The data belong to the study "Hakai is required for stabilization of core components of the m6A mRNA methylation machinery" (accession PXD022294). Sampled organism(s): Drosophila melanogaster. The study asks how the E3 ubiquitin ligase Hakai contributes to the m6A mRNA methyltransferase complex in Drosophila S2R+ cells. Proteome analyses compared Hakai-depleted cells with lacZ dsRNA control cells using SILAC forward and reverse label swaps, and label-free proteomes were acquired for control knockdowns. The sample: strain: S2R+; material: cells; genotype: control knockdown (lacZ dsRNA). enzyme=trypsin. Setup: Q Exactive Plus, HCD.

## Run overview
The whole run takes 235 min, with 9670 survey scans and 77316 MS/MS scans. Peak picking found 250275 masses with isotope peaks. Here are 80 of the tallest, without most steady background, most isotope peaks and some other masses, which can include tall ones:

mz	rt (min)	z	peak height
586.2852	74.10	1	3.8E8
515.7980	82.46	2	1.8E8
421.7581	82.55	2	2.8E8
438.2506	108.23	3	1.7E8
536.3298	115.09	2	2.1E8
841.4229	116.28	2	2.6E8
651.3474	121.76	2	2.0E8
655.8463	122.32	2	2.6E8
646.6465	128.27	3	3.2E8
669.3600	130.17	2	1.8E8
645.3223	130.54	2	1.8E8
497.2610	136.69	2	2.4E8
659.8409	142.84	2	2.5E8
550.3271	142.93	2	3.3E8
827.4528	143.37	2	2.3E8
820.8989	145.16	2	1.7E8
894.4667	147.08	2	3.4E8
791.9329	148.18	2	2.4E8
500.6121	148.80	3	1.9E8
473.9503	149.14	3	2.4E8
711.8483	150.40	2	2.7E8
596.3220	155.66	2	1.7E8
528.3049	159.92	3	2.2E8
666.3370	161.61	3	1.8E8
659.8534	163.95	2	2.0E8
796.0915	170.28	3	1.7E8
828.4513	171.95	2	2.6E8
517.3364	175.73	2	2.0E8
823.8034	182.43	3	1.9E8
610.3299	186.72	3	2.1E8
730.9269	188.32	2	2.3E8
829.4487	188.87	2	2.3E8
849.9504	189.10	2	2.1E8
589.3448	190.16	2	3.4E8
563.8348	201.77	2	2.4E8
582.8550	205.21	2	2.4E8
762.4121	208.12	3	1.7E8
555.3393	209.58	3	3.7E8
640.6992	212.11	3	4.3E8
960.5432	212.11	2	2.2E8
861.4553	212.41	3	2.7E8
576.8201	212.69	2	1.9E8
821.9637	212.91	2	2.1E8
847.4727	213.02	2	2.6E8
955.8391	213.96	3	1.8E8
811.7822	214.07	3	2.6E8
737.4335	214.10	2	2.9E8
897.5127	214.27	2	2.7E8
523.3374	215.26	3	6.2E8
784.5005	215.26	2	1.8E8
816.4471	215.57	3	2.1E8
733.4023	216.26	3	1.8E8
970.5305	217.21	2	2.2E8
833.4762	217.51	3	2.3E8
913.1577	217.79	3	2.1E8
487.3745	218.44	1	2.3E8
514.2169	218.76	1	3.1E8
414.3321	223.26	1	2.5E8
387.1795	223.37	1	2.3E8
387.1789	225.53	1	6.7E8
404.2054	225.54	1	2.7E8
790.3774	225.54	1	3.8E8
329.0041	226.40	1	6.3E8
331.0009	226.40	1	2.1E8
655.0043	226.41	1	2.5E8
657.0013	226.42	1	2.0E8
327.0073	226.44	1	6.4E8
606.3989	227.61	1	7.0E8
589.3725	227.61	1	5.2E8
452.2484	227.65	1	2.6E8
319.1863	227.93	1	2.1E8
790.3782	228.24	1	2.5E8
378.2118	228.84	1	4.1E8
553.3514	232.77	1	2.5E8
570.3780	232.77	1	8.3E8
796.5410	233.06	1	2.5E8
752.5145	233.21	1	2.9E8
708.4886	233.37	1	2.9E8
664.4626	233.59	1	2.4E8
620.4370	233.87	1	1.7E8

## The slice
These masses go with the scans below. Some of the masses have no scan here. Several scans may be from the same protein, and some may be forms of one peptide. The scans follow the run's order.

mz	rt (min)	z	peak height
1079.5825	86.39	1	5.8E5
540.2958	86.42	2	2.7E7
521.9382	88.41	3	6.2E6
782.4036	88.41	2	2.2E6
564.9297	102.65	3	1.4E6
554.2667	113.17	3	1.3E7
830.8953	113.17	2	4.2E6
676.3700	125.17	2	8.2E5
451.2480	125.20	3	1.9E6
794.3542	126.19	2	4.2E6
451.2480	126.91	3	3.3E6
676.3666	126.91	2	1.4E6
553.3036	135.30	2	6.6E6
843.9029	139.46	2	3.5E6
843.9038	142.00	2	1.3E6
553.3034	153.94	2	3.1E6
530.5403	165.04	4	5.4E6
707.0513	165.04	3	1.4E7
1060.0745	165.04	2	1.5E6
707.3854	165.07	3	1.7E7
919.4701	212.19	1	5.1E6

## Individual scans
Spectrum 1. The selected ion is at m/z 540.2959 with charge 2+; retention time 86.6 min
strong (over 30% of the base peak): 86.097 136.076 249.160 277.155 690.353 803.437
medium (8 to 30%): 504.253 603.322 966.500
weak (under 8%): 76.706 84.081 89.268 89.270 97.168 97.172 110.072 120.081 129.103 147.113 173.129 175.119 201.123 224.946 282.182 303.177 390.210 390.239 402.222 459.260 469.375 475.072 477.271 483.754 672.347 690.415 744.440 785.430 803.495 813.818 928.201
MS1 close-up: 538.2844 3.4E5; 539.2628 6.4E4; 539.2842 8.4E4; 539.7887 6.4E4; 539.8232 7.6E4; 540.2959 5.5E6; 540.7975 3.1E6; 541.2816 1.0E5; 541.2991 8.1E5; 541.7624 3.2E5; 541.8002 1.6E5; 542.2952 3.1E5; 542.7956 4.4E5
First choice: IYISVNSGAR
Confidence in the match: almost certain, 99%
Other contenders: none found
Fragment annotation: y1+ 175.119; y3+ 303.177; y4+ 390.210; y5+ 504.253; y6+ 603.322; y7+ 690.353; y8+ 803.437; y8++ 402.222; y9+ 966.500; y9++ 483.754; b2+ 277.155; b3+ 390.239; b4+ 477.271; y7-H2O+ 672.347; y8-H2O+ 785.430; b4-H2O+ 459.260; a2+ 249.160; IS-CO internal 173.129; IS internal 201.123; imm L/I 86.097; imm Y 136.076

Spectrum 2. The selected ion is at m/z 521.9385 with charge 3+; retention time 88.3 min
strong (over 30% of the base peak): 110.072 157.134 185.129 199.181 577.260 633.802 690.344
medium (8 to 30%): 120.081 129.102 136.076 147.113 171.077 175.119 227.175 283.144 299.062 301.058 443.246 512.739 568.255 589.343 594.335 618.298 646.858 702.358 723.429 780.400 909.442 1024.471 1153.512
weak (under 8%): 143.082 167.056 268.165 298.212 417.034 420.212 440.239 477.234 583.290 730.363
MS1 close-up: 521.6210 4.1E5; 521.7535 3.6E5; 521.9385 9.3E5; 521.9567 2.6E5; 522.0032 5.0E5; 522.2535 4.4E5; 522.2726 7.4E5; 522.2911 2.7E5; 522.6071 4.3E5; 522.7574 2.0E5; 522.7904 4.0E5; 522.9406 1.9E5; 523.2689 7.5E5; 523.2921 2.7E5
First choice: AILIEDEGEQRYK
Confidence in the match: almost certain, 99%
Other contenders: none found
Fragment annotation: y1+ 147.113; y4+ 594.335; y6+ 780.400; y7+ 909.442; y8+ 1024.471; y8++ 512.739; y9+ 1153.512; y9++ 577.260; y10++ 633.802; y11++ 690.344; b2+ 185.129; b3+ 298.212; y1-H2O+ 129.102; y9-H2O++ 568.255; a2+ 157.134; IL-CO internal 199.181; IL internal 227.175; imm Y 136.076

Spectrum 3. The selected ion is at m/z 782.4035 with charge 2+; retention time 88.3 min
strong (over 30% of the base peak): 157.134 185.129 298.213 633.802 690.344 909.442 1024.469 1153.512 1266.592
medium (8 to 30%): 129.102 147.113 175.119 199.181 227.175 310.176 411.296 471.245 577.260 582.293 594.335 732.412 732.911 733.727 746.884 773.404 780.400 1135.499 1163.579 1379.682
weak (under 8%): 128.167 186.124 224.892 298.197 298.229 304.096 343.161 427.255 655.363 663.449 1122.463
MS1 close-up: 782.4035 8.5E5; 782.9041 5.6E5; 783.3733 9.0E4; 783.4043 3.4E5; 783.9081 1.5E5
Same neutral mass as scan 2, at another charge and at about the same time. Recurring here: scan 2's y4+, y6+, y7+, y8+, y9+, y9++, y10++ and y11++.
First choice: AILIEDEGEQRYK
Confidence in the match: almost certain, 99%
Other contenders: none found
Fragment annotation: y1+ 147.113; y2+ 310.176; y4+ 594.335; y6+ 780.400; y7+ 909.442; y8+ 1024.469; y9+ 1153.512; y9++ 577.260; y10+ 1266.592; y10++ 633.802; y11+ 1379.682; y11++ 690.344; y12++ 746.884; b2+ 185.129; b3+ 298.213; b4+ 411.296; b6+ 655.363; y1-H2O+ 129.102; y9-H2O+ 1135.499; a2+ 157.134; p-H2O++ 773.404; IL-CO internal 199.181; IL internal 227.175; LIED internal 471.245

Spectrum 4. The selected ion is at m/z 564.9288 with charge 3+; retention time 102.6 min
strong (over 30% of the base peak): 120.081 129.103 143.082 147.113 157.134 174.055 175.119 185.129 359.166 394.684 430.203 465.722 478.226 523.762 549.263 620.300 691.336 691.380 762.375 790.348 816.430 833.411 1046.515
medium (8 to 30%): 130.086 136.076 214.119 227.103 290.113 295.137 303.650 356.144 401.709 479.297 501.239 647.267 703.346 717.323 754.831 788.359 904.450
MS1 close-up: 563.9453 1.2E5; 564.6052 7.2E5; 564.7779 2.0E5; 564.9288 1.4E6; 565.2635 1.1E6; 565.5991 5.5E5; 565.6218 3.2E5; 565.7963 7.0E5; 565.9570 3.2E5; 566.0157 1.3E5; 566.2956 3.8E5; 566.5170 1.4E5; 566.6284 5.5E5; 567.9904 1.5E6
First choice: IAW(+31.99)EDPEEPDKGFK
Confidence in the match: about even, 40%
Other contenders: none found
Fragment annotation: y1+ 147.113; y4+ 479.297; y6+ 691.380; y9+ 1046.515; y9++ 523.762; y12++ 754.831; y13++ 790.348; b2+ 185.129; b5+ 647.267; y1-H2O+ 129.103; y1-NH3+ 130.086; y7-H2O++ 401.709; a2+ 157.134; PEE internal 356.144; imm F 120.081

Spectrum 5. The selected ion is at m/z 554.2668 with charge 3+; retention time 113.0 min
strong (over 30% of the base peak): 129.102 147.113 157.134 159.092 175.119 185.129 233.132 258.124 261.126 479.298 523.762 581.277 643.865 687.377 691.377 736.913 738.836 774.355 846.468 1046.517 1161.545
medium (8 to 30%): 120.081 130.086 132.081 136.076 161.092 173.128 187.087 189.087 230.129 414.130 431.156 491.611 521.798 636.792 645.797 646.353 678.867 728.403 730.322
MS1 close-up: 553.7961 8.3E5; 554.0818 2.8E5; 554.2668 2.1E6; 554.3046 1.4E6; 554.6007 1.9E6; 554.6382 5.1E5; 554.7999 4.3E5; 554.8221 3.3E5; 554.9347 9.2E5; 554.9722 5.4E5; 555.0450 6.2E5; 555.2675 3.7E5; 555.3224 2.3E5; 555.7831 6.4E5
First choice: IAWEDPEEPDKGFK
Confidence in the match: almost certain, 99%
Other contenders: none found
Fragment annotation: y1+ 147.113; y4+ 479.298; y6+ 691.377; y9+ 1046.517; y9++ 523.762; y10+ 1161.545; y10++ 581.277; y11++ 645.797; y12++ 738.836; y13++ 774.355; b2+ 185.129; y1-H2O+ 129.102; y1-NH3+ 130.086; y11-H2O++ 636.792; y12-NH3++ 730.322; a2+ 157.134; AW-CO internal 230.129; AW internal 258.124; WED internal 431.156; imm F 120.081; imm W 159.092

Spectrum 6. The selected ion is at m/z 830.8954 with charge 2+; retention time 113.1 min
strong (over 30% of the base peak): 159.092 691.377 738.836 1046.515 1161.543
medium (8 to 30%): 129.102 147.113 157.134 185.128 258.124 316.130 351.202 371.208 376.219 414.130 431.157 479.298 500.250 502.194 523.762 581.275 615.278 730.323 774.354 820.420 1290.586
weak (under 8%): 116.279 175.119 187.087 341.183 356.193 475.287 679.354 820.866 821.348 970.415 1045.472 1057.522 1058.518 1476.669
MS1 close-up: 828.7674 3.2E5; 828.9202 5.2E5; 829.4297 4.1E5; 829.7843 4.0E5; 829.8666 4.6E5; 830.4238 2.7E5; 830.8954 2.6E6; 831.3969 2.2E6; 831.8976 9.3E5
The same neutral mass as scan 5, at another charge and at about the same time. Shared peaks include that scan's y4+, y6+, y9+, y9++, y10+, y10++, y12++ and y13++.
First choice: IAWEDPEEPDKGFK
Confidence in the match: almost certain, 99%
Other contenders: none found
Fragment annotation: y1+ 147.113; y3+ 351.202; y4+ 479.298; y6+ 691.377; y7+ 820.420; y9+ 1046.515; y9++ 523.762; y10+ 1161.543; y10++ 581.275; y11+ 1290.586; y12+ 1476.669; y12++ 738.836; y13++ 774.354; b2+ 185.128; b3+ 371.208; b4+ 500.250; b5+ 615.278; b8+ 970.415; y1-H2O+ 129.102; y12-NH3++ 730.323; a2+ 157.134; AW internal 258.124; WE internal 316.130; PDK internal 341.183; WED internal 431.157; AWED internal 502.194; imm W 159.092

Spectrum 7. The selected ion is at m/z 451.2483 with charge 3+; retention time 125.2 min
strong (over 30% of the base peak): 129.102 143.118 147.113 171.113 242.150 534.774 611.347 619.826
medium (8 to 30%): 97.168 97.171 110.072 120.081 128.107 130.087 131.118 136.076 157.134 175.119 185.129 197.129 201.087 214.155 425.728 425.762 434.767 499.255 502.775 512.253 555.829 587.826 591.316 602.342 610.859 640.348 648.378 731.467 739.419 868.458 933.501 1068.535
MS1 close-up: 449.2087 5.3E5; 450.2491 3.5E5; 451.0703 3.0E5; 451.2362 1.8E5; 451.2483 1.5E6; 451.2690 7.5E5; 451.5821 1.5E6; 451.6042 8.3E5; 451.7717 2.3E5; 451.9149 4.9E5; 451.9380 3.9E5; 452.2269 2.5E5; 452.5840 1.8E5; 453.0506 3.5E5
First choice: IGLAEEVKAM(+15.99)FK
Confidence in the match: almost certain, 99%
Other contenders: none found
Fragment annotation: y1+ 147.113; y4+ 512.253; y5+ 640.348; y6+ 739.419; y7+ 868.458; y8++ 499.255; y9+ 1068.535; y9++ 534.774; y10++ 591.316; y11++ 619.826; b2+ 171.113; y1-H2O+ 129.102; y1-NH3+ 130.087; y7-H2O++ 425.728; y8-CH4SO+ 933.501; y9-CH4SO++ 502.775; y11-CH4SO++ 587.826; a2+ 143.118; LA-CO internal 157.134; LA internal 185.129; AE internal 201.087; GLA internal 242.150; imm F 120.081

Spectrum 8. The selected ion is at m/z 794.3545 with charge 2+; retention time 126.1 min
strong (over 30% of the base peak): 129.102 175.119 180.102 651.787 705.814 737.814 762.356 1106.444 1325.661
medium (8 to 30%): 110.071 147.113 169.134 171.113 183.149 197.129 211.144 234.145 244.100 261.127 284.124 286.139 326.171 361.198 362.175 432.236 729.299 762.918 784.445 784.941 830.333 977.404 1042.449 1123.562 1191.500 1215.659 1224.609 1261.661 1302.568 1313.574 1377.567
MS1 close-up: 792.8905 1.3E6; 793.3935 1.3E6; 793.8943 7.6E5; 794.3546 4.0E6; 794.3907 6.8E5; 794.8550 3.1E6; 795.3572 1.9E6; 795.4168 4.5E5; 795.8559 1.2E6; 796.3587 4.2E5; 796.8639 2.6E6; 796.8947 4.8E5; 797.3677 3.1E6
First choice: LPGENNC(+125.05)GM(+15.99)VAWR
Confidence in the match: highly likely, 95%
Other contenders: none found
Fragment annotation: y1+ 175.119; y2+ 361.198; y3+ 432.236; y9+ 1191.500; y11+ 1377.567; y12++ 737.814; b2+ 211.144; y11-CH4SO+ 1313.574; y12-CH4SO++ 705.814; y12-NH3++ 729.299; a2+ 183.149; p-CH4SO++ 762.356; PGE internal 284.124
Likely also present: IGDPVEFEM(+15.99)TYDR/2 at m/z 794.35, with b2+ 171.113; b3+ 286.139; y6+ 830.333; y7+ 977.404; y8+ 1106.444; y10+ 1302.568

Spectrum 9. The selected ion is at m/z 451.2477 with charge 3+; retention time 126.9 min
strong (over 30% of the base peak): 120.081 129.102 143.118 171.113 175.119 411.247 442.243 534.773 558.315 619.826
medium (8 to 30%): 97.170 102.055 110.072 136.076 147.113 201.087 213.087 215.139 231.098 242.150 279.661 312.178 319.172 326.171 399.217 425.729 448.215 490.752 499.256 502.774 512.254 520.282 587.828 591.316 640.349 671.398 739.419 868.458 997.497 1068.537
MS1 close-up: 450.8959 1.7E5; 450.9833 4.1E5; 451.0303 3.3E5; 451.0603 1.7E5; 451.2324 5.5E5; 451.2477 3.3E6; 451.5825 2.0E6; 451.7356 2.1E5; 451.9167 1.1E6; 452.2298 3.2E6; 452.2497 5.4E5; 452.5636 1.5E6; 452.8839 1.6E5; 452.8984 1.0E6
The same precursor as scan 7, but 2 min later. The peaks in common include that scan's y5+, y6+, y7+, y8++, y9+, y9++, y10++ and y11++.
First choice: IGLAEEVKAM(+15.99)FK
Confidence in the match: almost certain, 99%
Other contenders: none found
Fragment annotation: y1+ 147.113; y4+ 512.254; y5+ 640.349; y6+ 739.419; y7+ 868.458; y8+ 997.497; y8++ 499.256; y9+ 1068.537; y9++ 534.773; y10++ 591.316; y11++ 619.826; b2+ 171.113; y1-H2O+ 129.102; y7-H2O++ 425.729; y9-CH4SO++ 502.774; y11-CH4SO++ 587.828; a2+ 143.118; AE internal 201.087; GLA internal 242.150; imm E 102.055; imm F 120.081

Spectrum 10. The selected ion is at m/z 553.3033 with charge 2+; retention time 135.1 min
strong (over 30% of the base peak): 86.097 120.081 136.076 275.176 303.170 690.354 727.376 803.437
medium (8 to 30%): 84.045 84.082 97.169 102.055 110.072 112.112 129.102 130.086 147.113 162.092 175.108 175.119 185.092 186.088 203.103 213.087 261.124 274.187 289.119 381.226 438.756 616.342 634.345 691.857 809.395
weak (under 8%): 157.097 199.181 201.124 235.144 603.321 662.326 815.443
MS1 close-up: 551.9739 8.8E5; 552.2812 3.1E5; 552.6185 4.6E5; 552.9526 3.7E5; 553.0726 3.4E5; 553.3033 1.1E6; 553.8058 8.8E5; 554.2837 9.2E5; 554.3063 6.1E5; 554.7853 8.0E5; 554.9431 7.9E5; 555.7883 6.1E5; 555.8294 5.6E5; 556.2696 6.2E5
Against scan 1, the neutral mass is about 26.01 Da heavier. Recurring here: that scan's y1+, y6+ and y7+. Shifted by that mass: scan 1's b2+ to 303.170.
First choice: (+26.02)-IYISVNSGAR
Confidence in the match: more likely than not, 80%
Other contenders: none found
Fragment annotation: y1+ 175.119; y6+ 603.321; y7+ 690.354; b2+ 303.170; b7+ 803.437; a1+ 112.112; a2+ 275.176; IS internal 201.124; imm L/I 86.097; imm Y 136.076

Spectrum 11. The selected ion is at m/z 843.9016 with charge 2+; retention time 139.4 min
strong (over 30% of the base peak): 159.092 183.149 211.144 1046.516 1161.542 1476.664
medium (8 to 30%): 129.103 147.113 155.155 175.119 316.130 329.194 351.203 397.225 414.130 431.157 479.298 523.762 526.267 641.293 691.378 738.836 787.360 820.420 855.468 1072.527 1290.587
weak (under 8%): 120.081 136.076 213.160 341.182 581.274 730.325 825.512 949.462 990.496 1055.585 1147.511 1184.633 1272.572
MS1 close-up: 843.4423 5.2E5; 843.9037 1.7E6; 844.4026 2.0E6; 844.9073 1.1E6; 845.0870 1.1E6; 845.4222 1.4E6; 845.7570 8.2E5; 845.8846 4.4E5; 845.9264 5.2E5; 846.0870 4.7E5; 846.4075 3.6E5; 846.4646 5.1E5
First choice: (+26.02)-IAWEDPEEPDKGFK
Confidence in the match: about even, 45%
Other contenders: none found
Fragment annotation: y1+ 147.113; y3+ 351.203; y4+ 479.298; y6+ 691.378; y7+ 820.420; y8+ 949.462; y9+ 1046.516; y9++ 523.762; y10+ 1161.542; y10++ 581.274; y11+ 1290.587; y12+ 1476.664; y12++ 738.836; b2+ 211.144; b3+ 397.225; b4+ 526.267; b5+ 641.293; y1-H2O+ 129.103; y11-H2O+ 1272.572; y12-NH3++ 730.325; a2+ 183.149; WE internal 316.130; PDK internal 341.182; WED internal 431.157; imm F 120.081; imm W 159.092

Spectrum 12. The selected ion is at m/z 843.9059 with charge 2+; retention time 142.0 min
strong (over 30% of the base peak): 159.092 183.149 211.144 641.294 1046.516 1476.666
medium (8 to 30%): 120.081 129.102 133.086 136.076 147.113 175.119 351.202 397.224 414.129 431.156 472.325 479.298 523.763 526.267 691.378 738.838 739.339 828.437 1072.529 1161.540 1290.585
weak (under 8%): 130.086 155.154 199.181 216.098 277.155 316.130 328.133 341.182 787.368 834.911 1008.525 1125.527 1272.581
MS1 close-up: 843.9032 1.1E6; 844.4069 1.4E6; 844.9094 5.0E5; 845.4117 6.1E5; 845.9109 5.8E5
Relative to scan 5, the neutral mass is about 26.02 Da heavier. Shared peaks include that scan's y1+, y4+, y6+, y9+, y9++, y10+ and y12++. Moved by the same mass: scan 5's b2+ to 211.144.
First choice: (+26.02)-IAWEDPEEPDKGFK
Confidence in the match: more likely than not, 70%
Other contenders: none found
Fragment annotation: y1+ 147.113; y3+ 351.202; y4+ 479.298; y6+ 691.378; y9+ 1046.516; y9++ 523.763; y10+ 1161.540; y11+ 1290.585; y12+ 1476.666; y12++ 738.838; b2+ 211.144; b3+ 397.224; b4+ 526.267; b5+ 641.294; y1-H2O+ 129.102; y1-NH3+ 130.086; y2-NH3+ 277.155; y11-H2O+ 1272.581; a2+ 183.149; WE internal 316.130; PDK internal 341.182; WED internal 431.156; imm F 120.081; imm W 159.092; y12++ iso1 739.339

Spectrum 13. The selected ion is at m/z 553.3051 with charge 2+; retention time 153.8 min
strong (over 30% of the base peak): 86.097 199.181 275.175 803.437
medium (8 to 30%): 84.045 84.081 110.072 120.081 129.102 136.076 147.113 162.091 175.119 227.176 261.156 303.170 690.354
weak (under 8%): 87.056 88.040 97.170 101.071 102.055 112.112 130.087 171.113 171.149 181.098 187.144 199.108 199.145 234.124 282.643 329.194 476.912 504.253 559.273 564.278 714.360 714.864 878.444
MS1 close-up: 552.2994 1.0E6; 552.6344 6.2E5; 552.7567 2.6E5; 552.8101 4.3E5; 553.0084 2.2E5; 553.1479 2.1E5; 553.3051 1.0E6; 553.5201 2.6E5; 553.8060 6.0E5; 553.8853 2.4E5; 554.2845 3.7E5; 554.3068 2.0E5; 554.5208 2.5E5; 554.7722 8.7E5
Against scan 1, this peptide measures about 26.02 Da heavier. Shared peaks include that scan's y1+, y5+ and y7+. Shifted by that mass: that scan's b2+ to 303.170.
First choice: (+26.02)-IYISVNSGAR
Confidence in the match: highly likely, 85%
Other contenders: none found
Fragment annotation: y1+ 175.119; y5+ 504.253; y7+ 690.354; b2+ 303.170; b7+ 803.437; a1+ 112.112; a2+ 275.175; imm L/I 86.097; imm N 87.056; imm Y 136.076

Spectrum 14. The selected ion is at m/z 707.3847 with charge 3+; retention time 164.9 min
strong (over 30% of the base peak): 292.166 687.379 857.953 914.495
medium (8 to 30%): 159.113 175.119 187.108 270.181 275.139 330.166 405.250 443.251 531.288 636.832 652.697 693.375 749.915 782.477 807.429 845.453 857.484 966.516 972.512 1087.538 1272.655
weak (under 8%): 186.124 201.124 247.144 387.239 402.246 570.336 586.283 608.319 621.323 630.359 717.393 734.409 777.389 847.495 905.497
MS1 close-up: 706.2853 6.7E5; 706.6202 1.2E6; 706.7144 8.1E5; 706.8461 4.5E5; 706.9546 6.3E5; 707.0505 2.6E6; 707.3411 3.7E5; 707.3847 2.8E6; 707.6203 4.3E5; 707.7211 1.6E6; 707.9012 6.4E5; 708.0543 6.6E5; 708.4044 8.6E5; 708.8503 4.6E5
First choice: YKITDIIGKDDGLGVENLR with an M+1 precursor
Confidence in the match: almost certain, 99%
Other contenders: none found
Fragment annotation: y1+ 175.119; y3+ 402.246; y4+ 531.288; y5+ 630.359; y6+ 687.379; y8+ 857.484; y9+ 972.512; y10+ 1087.538; y11++ 608.319; y12+ 1272.655; y12++ 636.832; y13++ 693.375; y14++ 749.915; y15++ 807.429; y16++ 857.953; y17++ 914.495; y18+++ 652.697; b2+ 292.166; b3+ 405.250; b5+ 621.323; b6+ 734.409; b7+ 847.495; y17-H2O++ 905.497; b2-NH3+ 275.139; b3-H2O+ 387.239; GK internal 186.124; LGV internal 270.181; ITD internal 330.166; ITDI internal 443.251

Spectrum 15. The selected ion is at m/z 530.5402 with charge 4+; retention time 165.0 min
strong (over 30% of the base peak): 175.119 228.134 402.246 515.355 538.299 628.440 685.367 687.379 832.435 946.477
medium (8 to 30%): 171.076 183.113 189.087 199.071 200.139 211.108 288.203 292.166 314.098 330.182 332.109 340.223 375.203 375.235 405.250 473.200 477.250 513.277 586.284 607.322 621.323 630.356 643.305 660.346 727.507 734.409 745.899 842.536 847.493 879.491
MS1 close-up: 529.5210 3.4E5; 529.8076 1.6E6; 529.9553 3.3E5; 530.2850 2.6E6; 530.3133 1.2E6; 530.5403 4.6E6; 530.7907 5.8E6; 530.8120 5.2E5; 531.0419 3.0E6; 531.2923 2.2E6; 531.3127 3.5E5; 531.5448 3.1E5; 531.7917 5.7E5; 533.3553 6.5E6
First choice: YKITDIIGKDDGLGVENLR
Confidence in the match: almost certain, 99%
Other contenders: none found
Fragment annotation: y1+ 175.119; y2+ 288.203; y3+ 402.246; y5+ 630.356; y6+ 687.379; b2+ 292.166; b3+ 405.250; b5+ 621.323; b6+ 734.409; b7+ 847.493; b12++ 660.346; y4-H2O+ 513.277; GLG internal 228.134

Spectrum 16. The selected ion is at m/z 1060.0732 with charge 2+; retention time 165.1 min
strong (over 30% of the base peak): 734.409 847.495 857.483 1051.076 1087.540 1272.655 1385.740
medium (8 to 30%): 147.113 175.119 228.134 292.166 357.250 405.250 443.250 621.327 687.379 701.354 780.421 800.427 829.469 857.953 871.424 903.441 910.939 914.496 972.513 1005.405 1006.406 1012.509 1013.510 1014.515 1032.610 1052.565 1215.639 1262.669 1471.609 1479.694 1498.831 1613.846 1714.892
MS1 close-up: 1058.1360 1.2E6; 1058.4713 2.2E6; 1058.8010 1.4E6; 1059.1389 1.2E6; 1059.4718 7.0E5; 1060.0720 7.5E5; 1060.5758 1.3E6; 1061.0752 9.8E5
The same neutral mass as scan 15, in a different charge state and at about the same time. Recurring here: that scan's b2+, b3+, b5+, b6+, b7+, y1+ and y6+.
First choice: YKITDIIGKDDGLGVENLR
Confidence in the match: almost certain, 99%
Other contenders: none found
Fragment annotation: y1+ 175.119; y6+ 687.379; y8+ 857.483; y9+ 972.513; y10+ 1087.540; y11+ 1215.639; y12+ 1272.655; y13+ 1385.740; y14+ 1498.831; y15+ 1613.846; y16+ 1714.892; y16++ 857.953; y17++ 914.496; b2+ 292.166; b3+ 405.250; b5+ 621.327; b6+ 734.409; b7+ 847.495; b9+ 1032.610; b11+ 1262.669; p-H2O++ 1051.076; NL internal 228.134; ITDI internal 443.250

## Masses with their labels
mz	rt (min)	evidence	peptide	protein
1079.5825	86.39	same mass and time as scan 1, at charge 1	IYISVNSGAR	Acc
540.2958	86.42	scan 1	IYISVNSGAR	Acc
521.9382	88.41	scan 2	AILIEDEGEQRYK	Acc
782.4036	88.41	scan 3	AILIEDEGEQRYK	Acc
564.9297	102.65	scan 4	IAW(+31.99)EDPEEPDKGFK (only a guess)	Acc, if the peptide is right
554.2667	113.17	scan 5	IAWEDPEEPDKGFK	Acc
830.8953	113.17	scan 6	IAWEDPEEPDKGFK	Acc
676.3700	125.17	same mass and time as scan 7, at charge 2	IGLAEEVKAM(+15.99)FK	Acc
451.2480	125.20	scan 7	IGLAEEVKAM(+15.99)FK	Acc
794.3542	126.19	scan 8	LPGENNC(+125.05)GM(+15.99)VAWR	Acc
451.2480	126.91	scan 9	IGLAEEVKAM(+15.99)FK	Acc
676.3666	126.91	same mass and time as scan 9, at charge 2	IGLAEEVKAM(+15.99)FK	Acc
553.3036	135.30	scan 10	(+26.02)-IYISVNSGAR (uncertain)	Acc, if the peptide is right
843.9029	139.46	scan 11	(+26.02)-IAWEDPEEPDKGFK (only a guess)	Acc, if the peptide is right
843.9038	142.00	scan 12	(+26.02)-IAWEDPEEPDKGFK (uncertain)	Acc, if the peptide is right
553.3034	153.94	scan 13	(+26.02)-IYISVNSGAR	Acc
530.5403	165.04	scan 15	YKITDIIGKDDGLGVENLR	Acc
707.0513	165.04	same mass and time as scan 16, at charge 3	YKITDIIGKDDGLGVENLR	Acc
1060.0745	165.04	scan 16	YKITDIIGKDDGLGVENLR	Acc
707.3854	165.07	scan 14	YKITDIIGKDDGLGVENLR with an M+1 precursor	Acc
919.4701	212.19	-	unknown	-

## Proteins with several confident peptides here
- Scans 1, 2, 3, 5, 6, 7, 8, 9, 13, 14, 15 and 16: 6 peptides of Acetyl-CoA carboxylase, isoform A (Acc, A1Z784). These scans cover residues 1782-1794, 1845-1880 and 1900-1929 of its 2482 residues. Scans 4, 10, 11 and 12 may belong here too.